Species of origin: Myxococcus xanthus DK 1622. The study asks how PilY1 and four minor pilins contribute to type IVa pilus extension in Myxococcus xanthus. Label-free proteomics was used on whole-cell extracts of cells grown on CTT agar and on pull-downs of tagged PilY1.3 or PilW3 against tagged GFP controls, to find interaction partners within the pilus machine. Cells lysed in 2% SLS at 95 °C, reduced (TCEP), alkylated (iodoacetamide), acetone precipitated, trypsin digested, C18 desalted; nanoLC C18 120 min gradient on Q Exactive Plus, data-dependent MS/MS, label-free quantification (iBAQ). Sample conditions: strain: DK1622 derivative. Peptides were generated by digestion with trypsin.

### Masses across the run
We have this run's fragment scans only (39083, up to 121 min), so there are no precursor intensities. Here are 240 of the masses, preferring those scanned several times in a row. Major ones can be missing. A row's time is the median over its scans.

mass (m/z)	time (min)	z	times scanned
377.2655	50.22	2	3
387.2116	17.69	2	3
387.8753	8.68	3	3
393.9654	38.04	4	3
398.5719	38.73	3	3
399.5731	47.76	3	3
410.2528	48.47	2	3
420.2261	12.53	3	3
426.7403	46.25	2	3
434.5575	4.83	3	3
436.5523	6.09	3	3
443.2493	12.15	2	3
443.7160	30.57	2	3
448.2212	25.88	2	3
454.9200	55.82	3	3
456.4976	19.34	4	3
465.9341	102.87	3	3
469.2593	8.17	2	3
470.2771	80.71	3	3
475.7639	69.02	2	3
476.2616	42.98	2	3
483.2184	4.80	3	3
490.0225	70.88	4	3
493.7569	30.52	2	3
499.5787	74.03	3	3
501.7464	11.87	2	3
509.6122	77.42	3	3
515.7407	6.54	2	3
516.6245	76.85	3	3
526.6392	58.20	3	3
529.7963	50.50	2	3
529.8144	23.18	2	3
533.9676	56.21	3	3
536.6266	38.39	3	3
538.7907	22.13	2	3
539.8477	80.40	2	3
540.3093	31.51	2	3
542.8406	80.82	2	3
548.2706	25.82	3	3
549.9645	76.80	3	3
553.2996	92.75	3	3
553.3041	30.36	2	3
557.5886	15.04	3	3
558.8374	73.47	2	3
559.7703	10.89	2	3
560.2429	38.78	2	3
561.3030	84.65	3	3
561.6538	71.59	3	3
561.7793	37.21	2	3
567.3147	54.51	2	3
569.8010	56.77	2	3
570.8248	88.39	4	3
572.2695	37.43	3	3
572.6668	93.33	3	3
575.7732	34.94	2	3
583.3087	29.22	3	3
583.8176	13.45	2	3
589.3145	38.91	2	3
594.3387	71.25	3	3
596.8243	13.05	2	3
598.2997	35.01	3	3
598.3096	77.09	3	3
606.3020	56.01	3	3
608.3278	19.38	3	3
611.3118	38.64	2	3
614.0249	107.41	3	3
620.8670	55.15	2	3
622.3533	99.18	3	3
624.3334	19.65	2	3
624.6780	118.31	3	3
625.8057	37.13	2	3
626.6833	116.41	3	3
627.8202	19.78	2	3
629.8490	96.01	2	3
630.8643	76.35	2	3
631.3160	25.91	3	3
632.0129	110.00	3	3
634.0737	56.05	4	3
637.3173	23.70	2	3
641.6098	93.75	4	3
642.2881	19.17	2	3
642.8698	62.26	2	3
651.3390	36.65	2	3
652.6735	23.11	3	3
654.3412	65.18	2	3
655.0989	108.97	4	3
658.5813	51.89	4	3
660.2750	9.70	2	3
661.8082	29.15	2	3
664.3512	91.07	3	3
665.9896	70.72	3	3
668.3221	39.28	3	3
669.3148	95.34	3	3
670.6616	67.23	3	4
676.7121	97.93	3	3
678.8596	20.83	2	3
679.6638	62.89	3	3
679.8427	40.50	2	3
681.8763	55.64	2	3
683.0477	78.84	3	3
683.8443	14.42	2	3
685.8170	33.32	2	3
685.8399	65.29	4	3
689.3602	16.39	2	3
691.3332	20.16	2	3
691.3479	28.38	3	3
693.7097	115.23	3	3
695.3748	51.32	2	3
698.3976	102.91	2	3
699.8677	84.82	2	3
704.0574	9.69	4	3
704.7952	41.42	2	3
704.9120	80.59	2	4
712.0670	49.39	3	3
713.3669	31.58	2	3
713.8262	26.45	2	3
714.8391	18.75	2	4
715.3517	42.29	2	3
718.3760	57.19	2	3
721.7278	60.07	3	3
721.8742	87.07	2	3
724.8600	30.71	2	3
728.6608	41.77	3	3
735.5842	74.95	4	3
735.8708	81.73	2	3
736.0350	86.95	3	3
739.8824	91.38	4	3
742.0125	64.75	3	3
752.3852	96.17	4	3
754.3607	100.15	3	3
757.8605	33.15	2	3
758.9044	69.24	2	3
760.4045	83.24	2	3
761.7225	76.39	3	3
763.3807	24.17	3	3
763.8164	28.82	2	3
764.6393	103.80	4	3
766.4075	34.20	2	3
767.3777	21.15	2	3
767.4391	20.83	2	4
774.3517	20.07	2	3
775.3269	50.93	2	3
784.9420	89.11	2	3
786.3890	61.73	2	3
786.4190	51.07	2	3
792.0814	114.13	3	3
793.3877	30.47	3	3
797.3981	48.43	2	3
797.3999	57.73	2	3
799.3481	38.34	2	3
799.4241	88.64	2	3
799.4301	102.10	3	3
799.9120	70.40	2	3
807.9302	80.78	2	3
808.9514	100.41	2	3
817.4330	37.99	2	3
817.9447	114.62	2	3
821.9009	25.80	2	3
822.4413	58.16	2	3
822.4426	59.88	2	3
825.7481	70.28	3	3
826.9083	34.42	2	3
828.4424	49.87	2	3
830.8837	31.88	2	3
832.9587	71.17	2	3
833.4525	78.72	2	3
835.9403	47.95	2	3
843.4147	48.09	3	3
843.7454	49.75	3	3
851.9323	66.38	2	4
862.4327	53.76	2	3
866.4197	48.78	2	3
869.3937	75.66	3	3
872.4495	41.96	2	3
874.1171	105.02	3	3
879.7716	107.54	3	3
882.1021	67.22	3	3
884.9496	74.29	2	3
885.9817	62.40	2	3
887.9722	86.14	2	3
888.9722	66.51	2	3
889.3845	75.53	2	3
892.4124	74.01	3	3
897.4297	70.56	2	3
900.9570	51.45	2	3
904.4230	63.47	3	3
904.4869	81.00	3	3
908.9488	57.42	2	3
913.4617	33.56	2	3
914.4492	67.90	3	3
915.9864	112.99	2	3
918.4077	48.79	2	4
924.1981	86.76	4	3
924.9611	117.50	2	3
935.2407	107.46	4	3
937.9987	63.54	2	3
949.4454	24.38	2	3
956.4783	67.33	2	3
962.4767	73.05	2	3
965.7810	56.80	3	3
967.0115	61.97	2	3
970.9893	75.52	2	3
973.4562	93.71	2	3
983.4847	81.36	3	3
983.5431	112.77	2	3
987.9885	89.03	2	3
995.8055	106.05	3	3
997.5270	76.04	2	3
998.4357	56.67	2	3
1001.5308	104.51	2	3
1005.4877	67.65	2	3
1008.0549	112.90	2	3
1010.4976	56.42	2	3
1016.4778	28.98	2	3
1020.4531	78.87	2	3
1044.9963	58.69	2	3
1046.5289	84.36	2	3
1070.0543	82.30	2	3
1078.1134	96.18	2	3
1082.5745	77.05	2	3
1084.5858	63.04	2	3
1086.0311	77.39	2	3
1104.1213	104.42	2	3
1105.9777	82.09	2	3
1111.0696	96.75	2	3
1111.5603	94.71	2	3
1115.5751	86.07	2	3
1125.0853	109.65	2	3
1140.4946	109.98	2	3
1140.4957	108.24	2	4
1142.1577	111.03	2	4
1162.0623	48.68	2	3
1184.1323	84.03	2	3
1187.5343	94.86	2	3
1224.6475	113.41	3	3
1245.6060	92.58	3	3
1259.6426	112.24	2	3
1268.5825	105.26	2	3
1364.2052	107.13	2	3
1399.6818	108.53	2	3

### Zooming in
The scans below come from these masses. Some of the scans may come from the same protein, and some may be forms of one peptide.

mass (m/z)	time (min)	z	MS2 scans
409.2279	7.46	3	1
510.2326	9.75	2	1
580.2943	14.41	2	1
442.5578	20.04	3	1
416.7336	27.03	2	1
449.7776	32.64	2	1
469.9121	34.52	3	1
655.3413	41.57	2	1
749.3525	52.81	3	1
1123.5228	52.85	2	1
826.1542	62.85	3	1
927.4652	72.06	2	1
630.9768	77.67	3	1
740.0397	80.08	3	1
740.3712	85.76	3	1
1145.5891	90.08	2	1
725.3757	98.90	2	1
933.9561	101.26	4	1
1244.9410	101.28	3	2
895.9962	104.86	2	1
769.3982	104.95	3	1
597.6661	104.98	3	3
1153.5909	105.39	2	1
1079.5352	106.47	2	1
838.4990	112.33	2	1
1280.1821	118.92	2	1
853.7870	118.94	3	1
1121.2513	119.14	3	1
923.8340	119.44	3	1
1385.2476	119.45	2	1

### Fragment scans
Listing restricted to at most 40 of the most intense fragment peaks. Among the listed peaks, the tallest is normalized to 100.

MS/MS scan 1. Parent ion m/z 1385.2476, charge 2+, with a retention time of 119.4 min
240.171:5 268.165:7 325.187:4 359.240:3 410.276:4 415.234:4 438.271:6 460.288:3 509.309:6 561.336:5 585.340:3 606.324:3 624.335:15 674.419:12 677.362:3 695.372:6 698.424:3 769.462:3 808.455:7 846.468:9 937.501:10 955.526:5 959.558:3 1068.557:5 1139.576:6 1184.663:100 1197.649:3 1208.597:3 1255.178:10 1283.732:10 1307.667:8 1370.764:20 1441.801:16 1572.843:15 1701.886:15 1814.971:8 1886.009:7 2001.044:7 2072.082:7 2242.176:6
First choice: FLPGIGLADALEMASVPQLGDITTAIR (secure)
Marked peaks: 1184.663 y11, 1370.764 y13, 1441.801 y14, 1572.843 y15, 624.335 int(PQLGDI), 1701.886 y16, 674.419 y6, 1255.178 y25^2, 1283.732 y12, 846.468 y8, 1814.971 y17, 2001.044 y19, 2072.082 y20, 1886.009 y18, 268.165 int(LPG), 509.309 int(PGIGLA), 2242.176 y22, 438.271 int(VPQL), 955.526 b10, 561.336 y5, 325.187 int(VPQ), 415.234 b4, 959.558 y9, 585.340 b6, 1197.649 b12, 769.462 b8, 698.424 b7, 359.240 y3, 460.288 y4

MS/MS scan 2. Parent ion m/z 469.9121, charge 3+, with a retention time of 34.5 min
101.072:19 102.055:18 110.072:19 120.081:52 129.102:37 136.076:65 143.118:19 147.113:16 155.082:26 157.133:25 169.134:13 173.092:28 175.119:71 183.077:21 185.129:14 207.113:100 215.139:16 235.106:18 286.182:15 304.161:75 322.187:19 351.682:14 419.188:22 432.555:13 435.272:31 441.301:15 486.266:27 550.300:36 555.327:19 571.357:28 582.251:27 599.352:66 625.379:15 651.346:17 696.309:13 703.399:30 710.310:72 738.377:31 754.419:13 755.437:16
First choice: LRDTLVGAYDER (secure)
Marked peaks: 304.161 y2, 710.310 y6, 175.119 y1, 599.352 b5, 136.076 imm Y, 571.357 a5, 486.266 b4, 582.251 y4, 419.188 y3, 102.055 imm E, 755.437 b7
Probable co-eluting peptide: EASTDLFR/2 at m/z 469.73, with 322.187 y2, 435.272 y3, 550.300 y4, 651.346 y5, 738.377 y6

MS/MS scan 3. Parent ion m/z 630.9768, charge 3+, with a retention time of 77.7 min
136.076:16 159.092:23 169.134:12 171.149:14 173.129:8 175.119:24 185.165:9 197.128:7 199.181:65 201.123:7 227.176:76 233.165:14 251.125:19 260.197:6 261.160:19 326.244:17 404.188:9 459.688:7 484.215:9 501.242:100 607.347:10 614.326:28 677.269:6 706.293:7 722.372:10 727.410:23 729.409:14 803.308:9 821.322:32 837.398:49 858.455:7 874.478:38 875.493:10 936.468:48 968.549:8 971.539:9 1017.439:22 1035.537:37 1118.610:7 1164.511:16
First choice: GSHGFGYDPVFILPGGDR (secure)
Marked peaks: 501.242 y5, 227.176 int(IL), 199.181 int(IL-28), 874.478 y8, 821.322 b8, 614.326 y6, 175.119 y1, 727.410 y7, 1017.439 b10, 261.160 int(FI), 251.125 y5^2, 136.076 imm Y, 1164.511 b11, 233.165 int(FI-28), 169.134 int(PV-28), 404.188 y4, 803.308 b8-18, 484.215 y5-17, 459.688 b9^2, 706.293 b7, 197.128 int(PV)

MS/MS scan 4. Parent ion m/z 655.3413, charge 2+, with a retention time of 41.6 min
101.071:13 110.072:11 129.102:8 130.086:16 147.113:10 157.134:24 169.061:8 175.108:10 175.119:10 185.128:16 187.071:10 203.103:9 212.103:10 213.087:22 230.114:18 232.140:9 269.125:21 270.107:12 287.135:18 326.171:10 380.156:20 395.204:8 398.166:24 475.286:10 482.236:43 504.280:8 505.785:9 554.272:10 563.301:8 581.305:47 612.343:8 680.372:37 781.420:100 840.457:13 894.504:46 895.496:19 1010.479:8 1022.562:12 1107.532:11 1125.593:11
First choice: EGTQLTVVSYGR (secure)
Marked peaks: 781.420 y7, 581.305 y5, 894.504 y8, 482.236 y4, 680.372 y6, 398.166 b4-18, 269.125 int(GTQ-18), 287.135 int(GTQ), 230.114 int(TQ), 101.071 imm Q, 1022.562 y9, 270.107 b3-18, 175.119 y1, 212.103 int(TQ-18), 187.071 b2, 232.140 y2, 169.061 b2-18, 395.204 y3

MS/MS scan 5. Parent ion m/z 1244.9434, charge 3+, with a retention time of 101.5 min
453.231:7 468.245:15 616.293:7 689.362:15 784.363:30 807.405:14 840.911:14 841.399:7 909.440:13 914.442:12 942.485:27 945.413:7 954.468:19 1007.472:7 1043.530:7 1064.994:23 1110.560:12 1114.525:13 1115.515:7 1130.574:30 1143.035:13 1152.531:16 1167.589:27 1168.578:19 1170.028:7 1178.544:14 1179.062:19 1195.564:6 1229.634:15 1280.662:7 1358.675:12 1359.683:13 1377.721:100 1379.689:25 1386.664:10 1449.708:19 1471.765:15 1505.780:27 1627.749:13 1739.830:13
First choice: MALHYAEEHLGVTDIFGEDVGAPLGGVFTC[+57.0215]TQGLK (secure)
Marked peaks: 1377.721 y13, 784.363 b14^2, 1167.589 y11, 1505.780 y15, 1064.994 b19^2, 954.468 y8, 689.362 y13^2, 840.911 b15^2, 1178.544 b22^2, 807.405 y7, 1114.525 b20^2, 1143.035 b21^2, 1110.560 y10, 914.442 b16^2, 453.231 b4, 1007.472 b18^2, 616.293 b5, 1280.662 y12, 945.413 b8, 1195.564 b10

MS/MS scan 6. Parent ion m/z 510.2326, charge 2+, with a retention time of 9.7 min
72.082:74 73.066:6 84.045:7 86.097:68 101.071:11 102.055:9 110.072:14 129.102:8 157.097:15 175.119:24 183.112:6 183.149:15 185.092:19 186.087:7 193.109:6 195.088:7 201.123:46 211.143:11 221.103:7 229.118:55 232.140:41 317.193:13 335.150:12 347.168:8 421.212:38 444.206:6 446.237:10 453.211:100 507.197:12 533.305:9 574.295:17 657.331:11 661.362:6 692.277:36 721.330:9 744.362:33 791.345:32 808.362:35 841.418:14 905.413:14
First choice: VEVGQC[+57.0215]N[+0.9840]GR (secure)
Marked peaks: 72.082 imm V, 229.118 b2, 201.123 a2, 232.140 y2, 692.277 y6, 791.345 y7, 175.119 y1, 507.197 y4, 101.071 imm Q, 102.055 imm E, 347.168 y3, 84.045 imm E-18

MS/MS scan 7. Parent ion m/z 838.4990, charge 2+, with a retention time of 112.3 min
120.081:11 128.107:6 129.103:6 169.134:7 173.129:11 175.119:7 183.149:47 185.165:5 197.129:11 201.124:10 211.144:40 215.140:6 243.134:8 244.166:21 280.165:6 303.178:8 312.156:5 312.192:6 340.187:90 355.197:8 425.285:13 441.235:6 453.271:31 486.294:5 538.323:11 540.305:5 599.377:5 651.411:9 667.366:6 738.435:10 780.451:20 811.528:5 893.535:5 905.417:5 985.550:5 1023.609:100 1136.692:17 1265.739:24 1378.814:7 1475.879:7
First choice: VTPLEIPDVLLLEPK (secure)
Marked peaks: 1023.609 y9, 340.187 int(PLE), 183.149 int(PL-28), 211.144 int(PL), 453.271 int(PLEI), 1265.739 y11, 244.166 y2, 780.451 y14-17^2, 1136.692 y10, 538.323 int(PDVLL), 173.129 a2, 201.124 b2, 738.435 y13^2, 651.411 int(PDVLLL), 243.134 int(LE), 355.197 y3-18, 1475.879 y13, 1378.814 y12, 441.235 int(TPLE), 129.103 y1-18, 312.192 int(TPL), 280.165 b3-18, 215.140 int(LE-28), 486.294 y4, 312.156 int(PDV), 811.528 y7, 599.377 y5, 540.305 b5

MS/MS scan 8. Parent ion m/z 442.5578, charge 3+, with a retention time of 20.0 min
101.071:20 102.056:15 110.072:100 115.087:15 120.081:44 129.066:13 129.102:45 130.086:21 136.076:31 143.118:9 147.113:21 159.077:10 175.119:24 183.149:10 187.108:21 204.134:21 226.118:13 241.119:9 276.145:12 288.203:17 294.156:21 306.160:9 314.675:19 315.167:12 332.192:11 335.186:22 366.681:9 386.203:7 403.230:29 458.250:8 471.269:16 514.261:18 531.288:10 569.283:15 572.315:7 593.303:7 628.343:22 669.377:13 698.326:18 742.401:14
First choice: GVHFQEPQAQGK (secure)
Marked peaks: 110.072 imm H, 129.102 a2, 120.081 imm F, 403.230 y4, 628.343 y6, 204.134 y2, 294.156 b3, 147.113 y1, 130.086 y1-17, 187.108 y2-17, 101.071 imm Q, 314.675 y6^2, 514.261 y5-17, 698.326 b6, 102.056 imm E, 569.283 b5, 226.118 int(PQ), 315.167 y3-17, 276.145 b3-18, 332.192 y3, 531.288 y5, 306.160 y6-17^2, 386.203 y4-17

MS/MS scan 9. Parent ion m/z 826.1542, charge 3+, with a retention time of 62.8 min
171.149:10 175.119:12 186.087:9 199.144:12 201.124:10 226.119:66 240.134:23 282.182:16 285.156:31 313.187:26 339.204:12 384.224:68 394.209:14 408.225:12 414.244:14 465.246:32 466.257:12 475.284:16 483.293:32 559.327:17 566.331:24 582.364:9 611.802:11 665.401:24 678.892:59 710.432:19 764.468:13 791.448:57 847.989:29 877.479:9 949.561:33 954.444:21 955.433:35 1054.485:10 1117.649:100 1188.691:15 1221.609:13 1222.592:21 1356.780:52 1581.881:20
First choice: VVNAVVTVLPQPAAPAPAAPAKPAAR (secure)
Marked peaks: 1117.649 y12, 384.224 b4, 226.119 int(PQ), 678.892 y15^2, 791.448 y17^2, 1356.780 y15, 949.561 y10, 483.293 b5, 465.246 int(PQPAA), 285.156 int(VNA), 847.989 y18^2, 313.187 b3, 665.401 b7-18, 240.134 int(PAA), 1581.881 y17, 710.432 y7, 559.327 y12^2, 475.284 y10^2, 1188.691 y13, 414.244 y4, 394.209 int(PQPA), 764.468 b8-18, 175.119 y1, 408.225 int(PAAPA), 339.204 int(LPQ), 199.144 b2, 171.149 a2, 201.124 int(VT), 186.087 int(NA), 582.364 b6

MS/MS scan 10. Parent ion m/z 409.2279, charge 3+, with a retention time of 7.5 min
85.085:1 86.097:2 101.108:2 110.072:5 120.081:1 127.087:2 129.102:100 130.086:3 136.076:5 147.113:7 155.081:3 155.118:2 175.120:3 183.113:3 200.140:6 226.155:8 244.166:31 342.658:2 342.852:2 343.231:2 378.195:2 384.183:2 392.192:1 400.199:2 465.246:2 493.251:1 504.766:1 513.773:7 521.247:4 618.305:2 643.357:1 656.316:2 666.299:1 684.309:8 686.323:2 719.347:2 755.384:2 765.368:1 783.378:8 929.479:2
First choice: AKPGTQHYVPK (secure)
Marked peaks: 129.102 y1-18, 244.166 y2, 226.155 y2-18, 684.309 int(PGTQHY), 147.113 y1, 513.773 y9^2, 200.140 b2, 110.072 imm H, 136.076 imm Y, 521.247 int(PGTQH), 130.086 y1-17, 183.113 b2-17, 400.199 int(HYV), 465.246 y8^2, 101.108 imm K, 343.231 y3, 929.479 y8, 342.852 y9^3, 643.357 y5, 504.766 y9-18^2

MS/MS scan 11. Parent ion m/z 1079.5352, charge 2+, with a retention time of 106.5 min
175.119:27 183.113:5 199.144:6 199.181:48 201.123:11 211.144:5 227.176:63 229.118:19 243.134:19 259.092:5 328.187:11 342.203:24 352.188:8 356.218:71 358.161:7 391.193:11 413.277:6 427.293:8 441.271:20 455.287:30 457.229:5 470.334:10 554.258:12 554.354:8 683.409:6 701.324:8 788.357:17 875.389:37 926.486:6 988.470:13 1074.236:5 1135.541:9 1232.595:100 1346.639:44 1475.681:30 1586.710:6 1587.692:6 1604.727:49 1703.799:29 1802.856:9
First choice: ILEVVEENPFLSSFYTDR (secure)
Marked peaks: 1232.595 y10, 356.218 b3, 227.176 b2, 1604.727 y13, 199.181 a2, 1346.639 y11, 875.389 y7, 455.287 b4, 1475.681 y12, 1703.799 y14, 175.119 y1, 342.203 int(LEV), 441.271 int(LEVV), 229.118 int(EV), 243.134 int(LE), 788.357 y6, 988.470 y8, 554.258 y4, 201.123 int(LS), 328.187 int(EVV), 391.193 y3, 1135.541 y9, 1802.856 y15, 701.324 y5, 427.293 a4, 554.354 b5, 358.161 int(VEE), 1587.692 y13-17, 199.144 int(VV), 1586.710 y13-18, 926.486 b8, 457.229 int(EVVE), 183.113 int(LS-18), 259.092 int(EE)

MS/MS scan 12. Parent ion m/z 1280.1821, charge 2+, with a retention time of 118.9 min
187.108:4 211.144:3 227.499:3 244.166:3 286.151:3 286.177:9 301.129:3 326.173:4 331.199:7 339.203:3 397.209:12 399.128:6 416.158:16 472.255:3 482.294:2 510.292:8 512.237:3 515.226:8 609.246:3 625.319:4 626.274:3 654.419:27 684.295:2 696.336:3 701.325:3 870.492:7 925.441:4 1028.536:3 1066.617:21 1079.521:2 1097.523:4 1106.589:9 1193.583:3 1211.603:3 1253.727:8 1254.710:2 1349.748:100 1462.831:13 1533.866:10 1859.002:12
First choice: SVVWNDPDLAIPWPVSEPLLSPK (secure)
Marked peaks: 1349.748 y12, 654.419 y6, 1066.617 y10, 416.158 int(WND), 1462.831 y13, 397.209 int(PDLA), 1533.866 y14, 286.177 b3, 510.292 int(PDLAI), 515.226 int(VWND), 331.199 y3, 870.492 y8, 187.108 b2, 1097.523 b10, 326.173 int(PDL), 244.166 y2, 301.129 int(WN), 701.325 b6, 472.255 b4, 696.336 int(PWPVSE), 1193.583 b11-17, 211.144 int(IP), 684.295 b6-17, 1079.521 b10-18

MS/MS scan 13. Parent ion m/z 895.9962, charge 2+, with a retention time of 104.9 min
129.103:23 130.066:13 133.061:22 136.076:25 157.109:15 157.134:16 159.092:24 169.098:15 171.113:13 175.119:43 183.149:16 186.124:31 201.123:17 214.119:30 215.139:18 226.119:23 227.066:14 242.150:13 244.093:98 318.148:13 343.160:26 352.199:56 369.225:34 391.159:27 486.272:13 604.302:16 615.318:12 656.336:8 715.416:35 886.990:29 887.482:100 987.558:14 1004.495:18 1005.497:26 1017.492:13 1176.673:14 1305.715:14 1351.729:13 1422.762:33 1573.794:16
First choice: RTVEELFYSLLAPPR (probable)
Marked peaks: 887.482 p-17^2, 352.199 y3-17, 175.119 y1, 369.225 y3, 1422.762 b12, 886.990 p-18^2, 136.076 imm Y, 157.109 y1-18, 1305.715 y11, 1176.673 y10, 486.272 b4, 1351.729 b11, 615.318 b5

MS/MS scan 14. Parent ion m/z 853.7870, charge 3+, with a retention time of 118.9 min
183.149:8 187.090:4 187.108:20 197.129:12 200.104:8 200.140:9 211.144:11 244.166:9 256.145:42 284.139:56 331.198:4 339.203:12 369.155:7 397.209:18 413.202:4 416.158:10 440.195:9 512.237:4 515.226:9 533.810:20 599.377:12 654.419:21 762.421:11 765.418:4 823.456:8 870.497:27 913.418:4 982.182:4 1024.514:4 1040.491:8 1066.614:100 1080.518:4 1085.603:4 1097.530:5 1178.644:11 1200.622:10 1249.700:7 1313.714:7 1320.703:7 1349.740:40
Same neutral mass as scan 12, at another charge and at about the same time. The peaks in common include scan 12's b2, b10, y2, y3, y6, y8, y10 and y12.
First choice: SVVWNDPDLAIPWPVSEPLLSPK (probable)
Marked peaks: 1066.614 y10, 284.139 int(PW), 256.145 int(PW-28), 1349.740 y12, 870.497 y8, 654.419 y6, 533.810 y10^2, 187.108 b2, 397.209 int(PDLA), 197.129 int(PV), 211.144 int(IP), 416.158 int(WND), 515.226 int(VWND), 244.166 y2, 183.149 int(IP-28), 1097.530 b10, 413.202 int(PVSE), 331.198 y3, 913.418 b8

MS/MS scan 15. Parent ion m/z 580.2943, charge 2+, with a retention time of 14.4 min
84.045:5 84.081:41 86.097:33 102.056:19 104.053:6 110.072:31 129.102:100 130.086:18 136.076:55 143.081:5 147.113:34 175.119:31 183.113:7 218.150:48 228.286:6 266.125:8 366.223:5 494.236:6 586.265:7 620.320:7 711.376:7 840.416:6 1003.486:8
First choice: GVYEHQIDAK (probable)
Marked peaks: 129.102 a2, 136.076 imm Y, 218.150 y2, 84.081 imm K-17, 147.113 y1, 86.097 imm L/I, 110.072 imm H, 102.056 imm E, 130.086 y1-17, 1003.486 y8, 266.125 int(HQ), 711.376 y6, 586.265 b5, 494.236 int(HQID), 840.416 y7, 84.045 imm E-18

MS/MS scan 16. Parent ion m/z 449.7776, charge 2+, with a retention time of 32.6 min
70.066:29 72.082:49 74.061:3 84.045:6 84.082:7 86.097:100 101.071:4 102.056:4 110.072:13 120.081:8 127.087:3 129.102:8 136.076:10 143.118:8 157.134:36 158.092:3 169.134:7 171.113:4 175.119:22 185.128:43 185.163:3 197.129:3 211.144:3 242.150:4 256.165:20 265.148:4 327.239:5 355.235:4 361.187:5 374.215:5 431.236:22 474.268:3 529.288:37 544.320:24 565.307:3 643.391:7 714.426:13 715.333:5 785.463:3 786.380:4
First choice: LAAVLGGAAR (secure)
Marked peaks: 86.097 imm L/I, 72.082 imm V, 185.128 b2, 157.134 a2, 544.320 y6, 175.119 y1, 431.236 y5, 256.165 b3, 714.426 y8, 143.118 int(AV-28), 643.391 y7, 374.215 y4, 327.239 a4, 171.113 int(AV), 242.150 int(AAV), 355.235 b4, 158.092 y1-17, 785.463 y9

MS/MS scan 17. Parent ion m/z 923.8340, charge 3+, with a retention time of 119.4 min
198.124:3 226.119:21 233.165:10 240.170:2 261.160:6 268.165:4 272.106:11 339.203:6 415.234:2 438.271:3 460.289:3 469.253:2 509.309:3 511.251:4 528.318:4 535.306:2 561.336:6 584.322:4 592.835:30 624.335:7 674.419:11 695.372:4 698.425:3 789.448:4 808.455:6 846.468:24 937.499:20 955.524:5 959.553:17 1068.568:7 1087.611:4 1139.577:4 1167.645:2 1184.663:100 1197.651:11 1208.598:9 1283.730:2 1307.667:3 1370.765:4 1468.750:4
Same neutral mass as scan 1, at another charge and at about the same time. Recurring here: that scan's y4, y5, y6, y8, y9, y11, y12 and y13.
First choice: FLPGIGLADALEMASVPQLGDITTAIR (secure)
Marked peaks: 1184.663 y11, 592.835 y11^2, 846.468 y8, 226.119 int(PQ), 959.553 y9, 1197.651 b12, 674.419 y6, 233.165 a2, 624.335 int(PQLGDI), 339.203 int(PQL), 561.336 y5, 261.160 b2, 955.524 b10, 584.322 y11-17^2, 1370.765 y13, 528.318 b5, 789.448 y7, 1087.611 y10, 511.251 int(PQLGD), 268.165 int(LPG), 1468.750 b15-18, 438.271 int(VPQL), 198.124 int(PQ-28), 698.425 b7, 509.309 int(PGIGLA), 460.289 y4, 1283.730 y12, 415.234 b4, 1167.645 y11-17, 535.306 y10-18^2

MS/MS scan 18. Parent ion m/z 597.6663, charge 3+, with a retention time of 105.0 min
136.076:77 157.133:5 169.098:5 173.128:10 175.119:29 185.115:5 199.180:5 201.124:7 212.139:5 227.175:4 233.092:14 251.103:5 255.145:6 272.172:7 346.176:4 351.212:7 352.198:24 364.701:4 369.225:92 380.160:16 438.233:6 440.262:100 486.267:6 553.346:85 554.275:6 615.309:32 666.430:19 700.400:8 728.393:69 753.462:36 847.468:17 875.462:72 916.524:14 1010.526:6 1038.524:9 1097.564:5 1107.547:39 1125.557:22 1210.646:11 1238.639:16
Same neutral mass as scan 13, at another charge and at about the same time. Shared peaks include that scan's b4, b5, y1 and y3.
First choice: RTVEELFYSLLAPPR (secure)
Marked peaks: 440.262 y4, 369.225 y3, 553.346 y5, 136.076 imm Y, 875.462 b7, 728.393 b6, 1107.547 b9-18, 753.462 y7, 615.309 b5, 175.119 y1, 352.198 y3-17, 1125.557 b9, 666.430 y6, 847.468 a7, 1238.639 b10, 916.524 y8, 233.092 int(YS-18), 1210.646 a10, 173.128 int(TV-28), 1038.524 b8, 700.400 a6, 201.124 int(TV), 272.172 y2, 351.212 y3-18, 486.267 b4, 554.275 b9-18^2, 255.145 y2-17, 438.233 b7^2, 1010.526 a8, 185.115 y3^2, 251.103 int(YS), 1097.564 a9, 199.180 int(LL-28), 169.098 int(AP), 227.175 int(LL), 364.701 b6^2

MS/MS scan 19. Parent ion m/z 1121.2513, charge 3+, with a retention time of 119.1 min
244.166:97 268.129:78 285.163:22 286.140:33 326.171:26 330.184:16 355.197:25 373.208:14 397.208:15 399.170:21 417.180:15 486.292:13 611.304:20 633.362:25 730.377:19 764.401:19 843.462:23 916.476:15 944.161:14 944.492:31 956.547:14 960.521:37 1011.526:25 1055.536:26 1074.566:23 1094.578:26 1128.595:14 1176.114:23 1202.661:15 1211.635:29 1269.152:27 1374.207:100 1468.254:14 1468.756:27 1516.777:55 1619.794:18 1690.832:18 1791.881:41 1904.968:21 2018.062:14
First choice: VVMPSTPLDAYGLLITAC[+57.0215]QEKNPVMFLEPK (secure)
Marked peaks: 1374.207 y24^2, 244.166 y2, 268.129 int(PST-18), 1516.777 y27^2, 1791.881 y15, 960.521 y8, 286.140 int(PST), 1211.635 y21^2, 1269.152 y22^2, 1468.756 y26^2 M+1, 1094.578 y19^2, 326.171 int(PLD), 355.197 y3-18, 633.362 y5, 1011.526 b10, 1176.114 y20^2, 1074.566 y9, 1904.968 y16, 611.304 int(PSTPLD), 764.401 y6, 1690.832 y14, 1619.794 y13, 330.184 b3, 397.208 int(PLDA), 1202.661 y10, 417.180 int(MPST), 373.208 y3, 2018.062 y17, 1468.254 y26^2, 486.292 y4

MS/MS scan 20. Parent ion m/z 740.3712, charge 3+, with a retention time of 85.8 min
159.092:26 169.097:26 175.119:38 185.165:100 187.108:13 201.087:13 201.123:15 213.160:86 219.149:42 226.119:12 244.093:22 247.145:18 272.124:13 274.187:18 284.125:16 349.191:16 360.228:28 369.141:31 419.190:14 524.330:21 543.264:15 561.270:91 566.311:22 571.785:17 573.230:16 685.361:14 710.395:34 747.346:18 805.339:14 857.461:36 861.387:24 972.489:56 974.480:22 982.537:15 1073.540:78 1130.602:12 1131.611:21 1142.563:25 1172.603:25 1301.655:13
First choice: VLFVNEDTEVTN[+0.9840]FGEHLVR (secure)
Marked peaks: 185.165 a2, 213.160 b2, 1073.540 y9, 972.489 y8, 219.149 int(FV-28), 175.119 y1, 857.461 y7, 710.395 y6, 360.228 b3, 1172.603 y10, 244.093 int(NE), 524.330 y4, 274.187 y2, 247.145 int(FV), 201.123 int(VT), 685.361 b6-17, 1301.655 y11

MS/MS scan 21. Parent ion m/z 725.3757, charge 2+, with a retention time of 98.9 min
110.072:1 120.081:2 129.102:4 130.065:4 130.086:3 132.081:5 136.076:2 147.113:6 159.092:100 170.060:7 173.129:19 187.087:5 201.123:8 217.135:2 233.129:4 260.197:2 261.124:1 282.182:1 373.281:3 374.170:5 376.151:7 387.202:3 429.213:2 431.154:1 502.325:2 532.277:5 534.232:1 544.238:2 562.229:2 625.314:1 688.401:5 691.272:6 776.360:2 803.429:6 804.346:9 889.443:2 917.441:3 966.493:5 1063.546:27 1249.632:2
First choice: SLWPYDWELIK (secure)
Marked peaks: 159.092 imm W, 1063.546 y8, 173.129 a2, 201.123 b2, 376.151 int(PYD), 147.113 y1, 691.272 int(PYDWE), 803.429 y6, 532.277 y8^2, 688.401 y5, 966.493 y7, 129.102 y1-18, 233.129 int(PY-28), 373.281 y3, 130.086 y1-17, 387.202 b3, 562.229 int(WPYD), 502.325 y4, 260.197 y2, 1249.632 y9, 429.213 int(WEL), 136.076 imm Y, 544.238 int(DWEL), 261.124 int(PY), 431.154 int(DWE), 625.314 y9^2

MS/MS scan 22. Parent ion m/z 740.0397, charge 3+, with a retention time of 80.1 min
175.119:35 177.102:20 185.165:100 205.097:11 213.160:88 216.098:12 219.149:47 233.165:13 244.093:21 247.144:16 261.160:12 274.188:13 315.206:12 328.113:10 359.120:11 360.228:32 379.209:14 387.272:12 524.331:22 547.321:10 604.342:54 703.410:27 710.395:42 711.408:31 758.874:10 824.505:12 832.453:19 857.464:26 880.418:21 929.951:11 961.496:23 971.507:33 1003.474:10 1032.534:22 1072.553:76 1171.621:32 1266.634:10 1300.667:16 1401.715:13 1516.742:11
Relative to scan 20, the neutral mass is about 0.99 Da lighter. The peaks in common include scan 20's b2, b3, y1, y2, y4, y6 and y7. Moved by the same mass: scan 20's y8 to 971.507, y9 to 1072.553, y10 to 1171.621, y11 to 1300.667.
First choice: VLFVNEDTEVTNFGEHLVR (probable)
Marked peaks: 185.165 a2, 213.160 b2, 1072.553 y9, 219.149 int(FV-28), 710.395 y6, 175.119 y1, 971.507 y8, 360.228 b3, 1171.621 y10, 857.464 y7, 524.331 y4, 244.093 int(NE), 880.418 y15^2, 177.102 int(FG-28), 247.144 int(FV), 1300.667 y11, 274.188 y2, 1401.715 y12, 233.165 int(LF-28), 261.160 int(LF), 216.098 int(TN), 387.272 y3, 1516.742 y13, 929.951 y16^2, 359.120 int(NED), 205.097 int(FG), 758.874 y13^2
Probable co-eluting peptide: KVVAGGGAALQSFAEEVGTTVAR/3 at m/z 740.07, with 547.321 y5, 604.342 y6, 703.410 y7, 824.505 b10, 832.453 y8, 961.496 y9, 1032.534 y10, 1266.634 y12

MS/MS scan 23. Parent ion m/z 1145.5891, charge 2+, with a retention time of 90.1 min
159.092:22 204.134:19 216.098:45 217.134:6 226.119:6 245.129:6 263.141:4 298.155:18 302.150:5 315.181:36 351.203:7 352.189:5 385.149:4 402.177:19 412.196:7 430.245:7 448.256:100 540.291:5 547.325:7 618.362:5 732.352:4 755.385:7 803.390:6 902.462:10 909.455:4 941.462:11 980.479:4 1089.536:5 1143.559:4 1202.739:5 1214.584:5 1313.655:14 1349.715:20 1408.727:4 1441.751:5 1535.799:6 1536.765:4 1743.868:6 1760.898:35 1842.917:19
First choice: SQWKPQWPTGLEAYAVPFGK (secure)
Marked peaks: 448.256 y4, 216.098 b2, 315.181 int(WK), 1760.898 y16, 159.092 imm W, 1349.715 y13, 1842.917 b16, 402.177 b3, 204.134 y2, 941.462 b7, 547.325 y5, 351.203 y3, 755.385 b6, 430.245 y4-18, 412.196 int(PQW), 217.134 int(PF-28), 1535.799 y14, 226.119 int(PQ), 245.129 int(PF), 618.362 y6, 540.291 int(QWKP), 302.150 int(PFG), 385.149 b3-17

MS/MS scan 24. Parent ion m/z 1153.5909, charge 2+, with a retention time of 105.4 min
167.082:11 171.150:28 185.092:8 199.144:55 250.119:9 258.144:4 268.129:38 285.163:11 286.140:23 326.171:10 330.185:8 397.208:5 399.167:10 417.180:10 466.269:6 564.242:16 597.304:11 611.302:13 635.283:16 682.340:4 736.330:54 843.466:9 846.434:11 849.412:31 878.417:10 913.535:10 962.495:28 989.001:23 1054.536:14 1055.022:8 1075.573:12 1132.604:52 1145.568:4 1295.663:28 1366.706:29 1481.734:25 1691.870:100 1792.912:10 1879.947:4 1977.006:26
Relative to scan 19, this peptide measures about 1055.56 Da lighter. Recurring here: that scan's b3. Moved by the same mass: scan 19's y13 to 564.242 (y4 here), y14 to 635.283 (y5 here), y15 to 736.330 (y6 here), y16 to 849.412 (y7 here), y17 to 962.495 (y8 here).
First choice: VVMPSTPLDAYGLLITAC[+57.0215]QEK (secure)
Marked peaks: 1691.870 y15, 199.144 b2, 736.330 y6, 1132.604 y10, 268.129 int(PST-18), 849.412 y7, 1366.706 y12, 171.150 a2, 1295.663 y11, 962.495 y8, 1977.006 y18, 1481.734 y13, 989.001 y18^2, 286.140 int(PST), 635.283 y5, 564.242 y4, 1054.536 y19^2, 611.302 int(PSTPLD), 1075.573 y9, 846.434 y15^2, 597.304 b6-18, 167.082 int(PS-18), 1792.912 y16, 326.171 int(PLD), 417.180 int(MPST), 185.092 int(PS), 330.185 b3, 397.208 int(PLDA), 258.144 y2-18, 1879.947 y17

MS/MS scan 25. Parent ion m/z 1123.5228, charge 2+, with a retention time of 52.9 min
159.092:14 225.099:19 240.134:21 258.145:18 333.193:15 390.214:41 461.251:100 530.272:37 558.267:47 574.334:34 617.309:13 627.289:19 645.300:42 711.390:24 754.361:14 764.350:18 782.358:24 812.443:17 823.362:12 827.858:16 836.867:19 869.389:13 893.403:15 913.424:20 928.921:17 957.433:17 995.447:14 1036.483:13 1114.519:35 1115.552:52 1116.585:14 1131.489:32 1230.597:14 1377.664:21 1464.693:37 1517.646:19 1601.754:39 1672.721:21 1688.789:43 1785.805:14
First choice: GSIYHSHSFDATMTHIAGWK (secure)
Marked peaks: 461.251 y4, 558.267 b5, 1688.789 y15, 645.300 b6, 390.214 y3, 1601.754 y14, 1464.693 y13, 530.272 a5, 1114.519 p-18^2, 574.334 y5, 1131.489 b10, 711.390 y6, 782.358 b7, 240.134 b3-18, 1377.664 y12, 1672.721 b15, 913.424 y16^2, 836.867 b15^2, 1517.646 b14-18, 225.099 int(HS), 627.289 b6-18, 764.350 b7-18, 258.145 b3, 957.433 b18^2, 928.921 b17^2, 812.443 y7, 827.858 b15-18^2, 893.403 b16^2, 333.193 y2, 159.092 imm W, 1230.597 y11, 754.361 a7, 1785.805 b16, 869.389 b8

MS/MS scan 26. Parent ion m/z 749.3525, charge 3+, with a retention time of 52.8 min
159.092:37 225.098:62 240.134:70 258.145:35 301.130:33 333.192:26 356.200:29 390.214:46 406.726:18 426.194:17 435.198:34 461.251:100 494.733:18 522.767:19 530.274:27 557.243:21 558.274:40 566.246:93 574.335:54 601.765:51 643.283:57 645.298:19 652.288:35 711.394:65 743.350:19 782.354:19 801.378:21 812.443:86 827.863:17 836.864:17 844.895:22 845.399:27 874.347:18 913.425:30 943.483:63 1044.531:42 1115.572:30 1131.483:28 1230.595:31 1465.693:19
Same neutral mass as scan 25, at another charge and at about the same time. The peaks in common include scan 25's y2, y3, y4, y5, y6, y7, y11 and y16^2.
First choice: GSIYHSHSFDATMTHIAGWK (secure)
Marked peaks: 461.251 y4, 566.246 b10^2, 812.443 y7, 240.134 b3-18, 711.394 y6, 943.483 y8, 225.098 int(HS), 643.283 b12-18^2, 574.335 y5, 601.765 b11^2, 390.214 y3, 1044.531 y9, 159.092 imm W, 258.145 b3, 652.288 b12^2, 435.198 b8^2, 301.130 int(YH), 1230.595 y11, 1115.572 y10, 913.425 y16^2, 356.200 y6^2, 1131.483 b10, 845.399 y15^2 M+1, 333.192 y2, 844.895 y15^2, 801.378 y14^2, 557.243 b10-18^2, 522.767 y9^2, 782.354 b7, 743.350 p-18^3, 645.298 b6, 406.726 y7^2, 827.863 b15-18^2, 426.194 b8-18^2, 836.864 b15^2

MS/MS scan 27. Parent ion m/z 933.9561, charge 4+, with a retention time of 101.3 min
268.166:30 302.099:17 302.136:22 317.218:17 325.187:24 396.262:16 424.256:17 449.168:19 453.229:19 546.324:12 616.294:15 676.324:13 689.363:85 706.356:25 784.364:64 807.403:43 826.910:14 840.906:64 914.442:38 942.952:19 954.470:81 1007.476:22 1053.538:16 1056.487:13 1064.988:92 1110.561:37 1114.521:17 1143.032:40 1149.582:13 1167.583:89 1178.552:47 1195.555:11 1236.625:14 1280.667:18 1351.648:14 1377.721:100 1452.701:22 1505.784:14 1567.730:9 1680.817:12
The same neutral mass as scan 5, in a different charge state and at about the same time. Shared peaks include scan 5's y7, y8, y10, y11, y12, y13, y13^2 and y15.
First choice: MALHYAEEHLGVTDIFGEDVGAPLGGVFTC[+57.0215]TQGLK (secure)
Marked peaks: 1377.721 y13, 1064.988 b19^2, 1167.583 y11, 689.363 y13^2, 954.470 y8, 784.364 b14^2, 840.906 b15^2, 1178.552 b22^2, 807.403 y7, 1143.032 b21^2, 914.442 b16^2, 1110.561 y10, 268.166 int(PLG), 706.356 y6, 325.187 int(VGAP), 1452.701 b13, 1007.476 b18^2, 449.168 int(FGED), 942.952 b17^2, 453.229 b4, 1280.667 y12, 424.256 int(PLGGV), 302.099 int(GED), 317.218 y3, 1114.521 b20^2, 1053.538 y9, 616.294 b5, 1351.648 b12, 1505.784 y15, 676.324 b12^2, 1149.582 y11-18, 546.324 y5, 1680.817 b15, 1195.555 b10, 1567.730 b14

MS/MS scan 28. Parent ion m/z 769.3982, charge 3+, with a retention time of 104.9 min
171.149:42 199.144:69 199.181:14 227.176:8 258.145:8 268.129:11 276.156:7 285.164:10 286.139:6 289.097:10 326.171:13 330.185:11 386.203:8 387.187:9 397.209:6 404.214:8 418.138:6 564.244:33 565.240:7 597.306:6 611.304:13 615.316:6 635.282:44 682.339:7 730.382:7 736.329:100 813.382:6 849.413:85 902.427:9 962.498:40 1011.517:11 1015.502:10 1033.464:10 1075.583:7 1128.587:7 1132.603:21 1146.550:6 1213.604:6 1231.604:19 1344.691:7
Same neutral mass as scan 24, at another charge and at about the same time. Recurring here: scan 24's b3, y4, y5, y6, y7, y8, y9 and y10.
First choice: VVMPSTPLDAYGLLITAC[+57.0215]QEK (secure)
Marked peaks: 736.329 y6, 849.413 y7, 199.144 b2, 635.282 y5, 171.149 a2, 962.498 y8, 564.244 y4, 1132.603 y10, 1231.604 b12, 199.181 int(LL-28), 326.171 int(PLD), 611.304 int(PSTPLD), 268.129 int(PST-18), 1011.517 b10, 330.185 b3, 289.097 int(C[+57.0215]Q), 387.187 y3-17, 258.145 y2-18, 404.214 y3, 386.203 y3-18, 227.176 int(LL), 276.156 y2, 1075.583 y9, 1344.691 b13, 615.316 b6, 418.138 int(C[+57.0215]QE), 397.209 int(PLDA), 286.139 int(PST), 597.306 b6-18

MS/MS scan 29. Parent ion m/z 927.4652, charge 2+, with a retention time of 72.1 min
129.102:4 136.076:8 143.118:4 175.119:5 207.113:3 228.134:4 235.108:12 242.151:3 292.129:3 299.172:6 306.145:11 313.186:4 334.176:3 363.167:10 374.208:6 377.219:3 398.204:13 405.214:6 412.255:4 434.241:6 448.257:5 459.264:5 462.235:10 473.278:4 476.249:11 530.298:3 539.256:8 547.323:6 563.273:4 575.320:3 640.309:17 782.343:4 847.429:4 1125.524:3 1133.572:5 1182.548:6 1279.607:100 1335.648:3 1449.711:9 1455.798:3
First choice: YAAVGIPGPFVQDNYSR (secure)
Marked peaks: 1279.607 y11, 640.309 y11^2, 235.108 b2, 306.145 b3, 462.235 b5, 1449.711 y13, 539.256 y4, 136.076 imm Y, 547.323 a6, 434.241 a5, 405.214 b4, 299.172 int(AAVG), 1182.548 y10, 175.119 y1, 228.134 int(VQ), 782.343 y6, 563.273 y9^2, 377.219 a4, 575.320 b6, 207.113 a2, 242.151 int(AAV), 1125.524 y9

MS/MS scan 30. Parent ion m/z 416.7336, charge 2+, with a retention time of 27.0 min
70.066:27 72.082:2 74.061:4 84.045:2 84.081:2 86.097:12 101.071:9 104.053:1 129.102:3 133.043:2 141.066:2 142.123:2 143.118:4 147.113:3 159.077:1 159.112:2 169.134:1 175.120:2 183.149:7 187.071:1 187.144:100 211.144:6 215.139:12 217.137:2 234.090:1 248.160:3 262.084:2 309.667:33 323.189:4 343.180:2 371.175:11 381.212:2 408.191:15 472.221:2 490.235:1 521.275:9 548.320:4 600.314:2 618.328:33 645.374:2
First choice: TLPLC[+57.0215]TK (secure)
Marked peaks: 187.144 a2, 618.328 y5, 309.667 y5^2, 70.066 imm P, 408.191 y3, 215.139 b2, 86.097 imm L/I, 371.175 int(PLC[+57.0215]), 521.275 y4, 183.149 int(LP-28), 211.144 int(LP), 74.061 a1, 129.102 y1-18, 147.113 y1, 248.160 y2, 472.221 int(PLC[+57.0215]T), 84.081 imm K-17, 133.043 imm C(cam), 600.314 y5-18, 262.084 int(C[+57.0215]T), 234.090 int(C[+57.0215]T-28)

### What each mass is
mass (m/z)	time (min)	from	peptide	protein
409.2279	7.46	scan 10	AKPGTQHYVPK	Deoxynucleoside kinase family protein (Q1DAP0)
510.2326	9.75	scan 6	VEVGQC[+57.0215]N[+0.9840]GR	dITP/XTP pyrophosphatase (Q1DAT3)
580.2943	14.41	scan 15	GVYEHQIDAK	mraZ
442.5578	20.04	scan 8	GVHFQEPQAQGK	rfbC
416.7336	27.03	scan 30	TLPLC[+57.0215]TK	2-oxoisovalerate dehydrogenase complex, E1 component, beta subunit (Q1D3P0)
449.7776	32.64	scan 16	LAAVLGGAAR	DNA-binding protein (Q1CVU7)
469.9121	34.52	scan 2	LRDTLVGAYDER	mraZ
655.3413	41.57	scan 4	EGTQLTVVSYGR	2-oxoisovalerate dehydrogenase complex, E1 component, beta subunit (Q1D3P0)
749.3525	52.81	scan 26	GSIYHSHSFDATMTHIAGWK	2-oxoisovalerate dehydrogenase complex, E1 component, beta subunit (Q1D3P0)
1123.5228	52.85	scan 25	GSIYHSHSFDATMTHIAGWK	2-oxoisovalerate dehydrogenase complex, E1 component, beta subunit (Q1D3P0)
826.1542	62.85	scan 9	VVNAVVTVLPQPAAPAPAAPAKPAAR	DNA-binding protein (Q1CVU7)
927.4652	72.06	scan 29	YAAVGIPGPFVQDNYSR	rfbC
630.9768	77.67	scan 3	GSHGFGYDPVFILPGGDR	dITP/XTP pyrophosphatase (Q1DAT3)
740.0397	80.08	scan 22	VLFVNEDTEVTNFGEHLVR	2-oxoisovalerate dehydrogenase complex, E1 component, beta subunit (Q1D3P0)
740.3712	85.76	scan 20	VLFVNEDTEVTN[+0.9840]FGEHLVR	2-oxoisovalerate dehydrogenase complex, E1 component, beta subunit (Q1D3P0)
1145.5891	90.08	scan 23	SQWKPQWPTGLEAYAVPFGK	2-oxoisovalerate dehydrogenase complex, E1 component, beta subunit (Q1D3P0)
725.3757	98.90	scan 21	SLWPYDWELIK	2-oxoisovalerate dehydrogenase complex, E1 component, beta subunit (Q1D3P0)
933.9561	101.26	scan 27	MALHYAEEHLGVTDIFGEDVGAPLGGVFTC[+57.0215]TQGLK	2-oxoisovalerate dehydrogenase complex, E1 component, beta subunit (Q1D3P0)
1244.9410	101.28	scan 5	MALHYAEEHLGVTDIFGEDVGAPLGGVFTC[+57.0215]TQGLK	2-oxoisovalerate dehydrogenase complex, E1 component, beta subunit (Q1D3P0)
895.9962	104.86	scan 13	RTVEELFYSLLAPPR	2-oxoisovalerate dehydrogenase complex, E1 component, beta subunit (Q1D3P0)
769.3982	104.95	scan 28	VVMPSTPLDAYGLLITAC[+57.0215]QEK	2-oxoisovalerate dehydrogenase complex, E1 component, beta subunit (Q1D3P0)
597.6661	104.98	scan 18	RTVEELFYSLLAPPR	2-oxoisovalerate dehydrogenase complex, E1 component, beta subunit (Q1D3P0)
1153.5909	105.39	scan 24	VVMPSTPLDAYGLLITAC[+57.0215]QEK	2-oxoisovalerate dehydrogenase complex, E1 component, beta subunit (Q1D3P0)
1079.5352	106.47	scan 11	ILEVVEENPFLSSFYTDR	Deoxynucleoside kinase family protein (Q1DAP0)
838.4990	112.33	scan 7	VTPLEIPDVLLLEPK	rfbC
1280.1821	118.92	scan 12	SVVWNDPDLAIPWPVSEPLLSPK	rfbC
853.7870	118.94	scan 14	SVVWNDPDLAIPWPVSEPLLSPK	rfbC
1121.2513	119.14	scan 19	VVMPSTPLDAYGLLITAC[+57.0215]QEKNPVMFLEPK	2-oxoisovalerate dehydrogenase complex, E1 component, beta subunit (Q1D3P0)
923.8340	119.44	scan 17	FLPGIGLADALEMASVPQLGDITTAIR	2-oxoisovalerate dehydrogenase complex, E1 component, beta subunit (Q1D3P0)
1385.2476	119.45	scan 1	FLPGIGLADALEMASVPQLGDITTAIR	2-oxoisovalerate dehydrogenase complex, E1 component, beta subunit (Q1D3P0)

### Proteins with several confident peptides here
- Scans 1, 4, 5, 13, 17, 18, 19, 20, 21, 22, 23, 24, 25, 26, 27, 28 and 30: 11 peptides of 2-oxoisovalerate dehydrogenase complex, E1 component, beta subunit (MXAN_4565, Q1D3P0). These scans cover residues 10-44, 117-166, 199-218, 224-242, 261-271, 280-313 and 319-345 of its 352 residues.
- Scans 2 and 15: 2 peptides of Transcriptional regulator MraZ (mraZ, Q1D0S0). These scans cover residues 4-13 and 22-33 of its 150 residues.
- Scans 3 and 6: 2 peptides of dITP/XTP pyrophosphatase (MXAN_2005, Q1DAT3). These scans cover residues 135-143 and 150-167 of its 197 residues.
- Scans 7, 8, 12, 14 and 29: 4 peptides of dTDP-4-dehydrorhamnose 3,5-epimerase (rfbC, Q1D3J5). These scans cover residues 3-17, 35-51, 59-70 and 143-165 of its 183 residues.
- Scans 9 and 16: 2 peptides of DNA-binding protein (MXAN_7369, Q1CVU7). These scans cover residues 15-24 and 122-147 of its 156 residues.
- Scans 10 and 11: 2 peptides of Deoxynucleoside kinase family protein (MXAN_2054, Q1DAP0). These scans cover residues 32-49 and 199-209 of its 214 residues.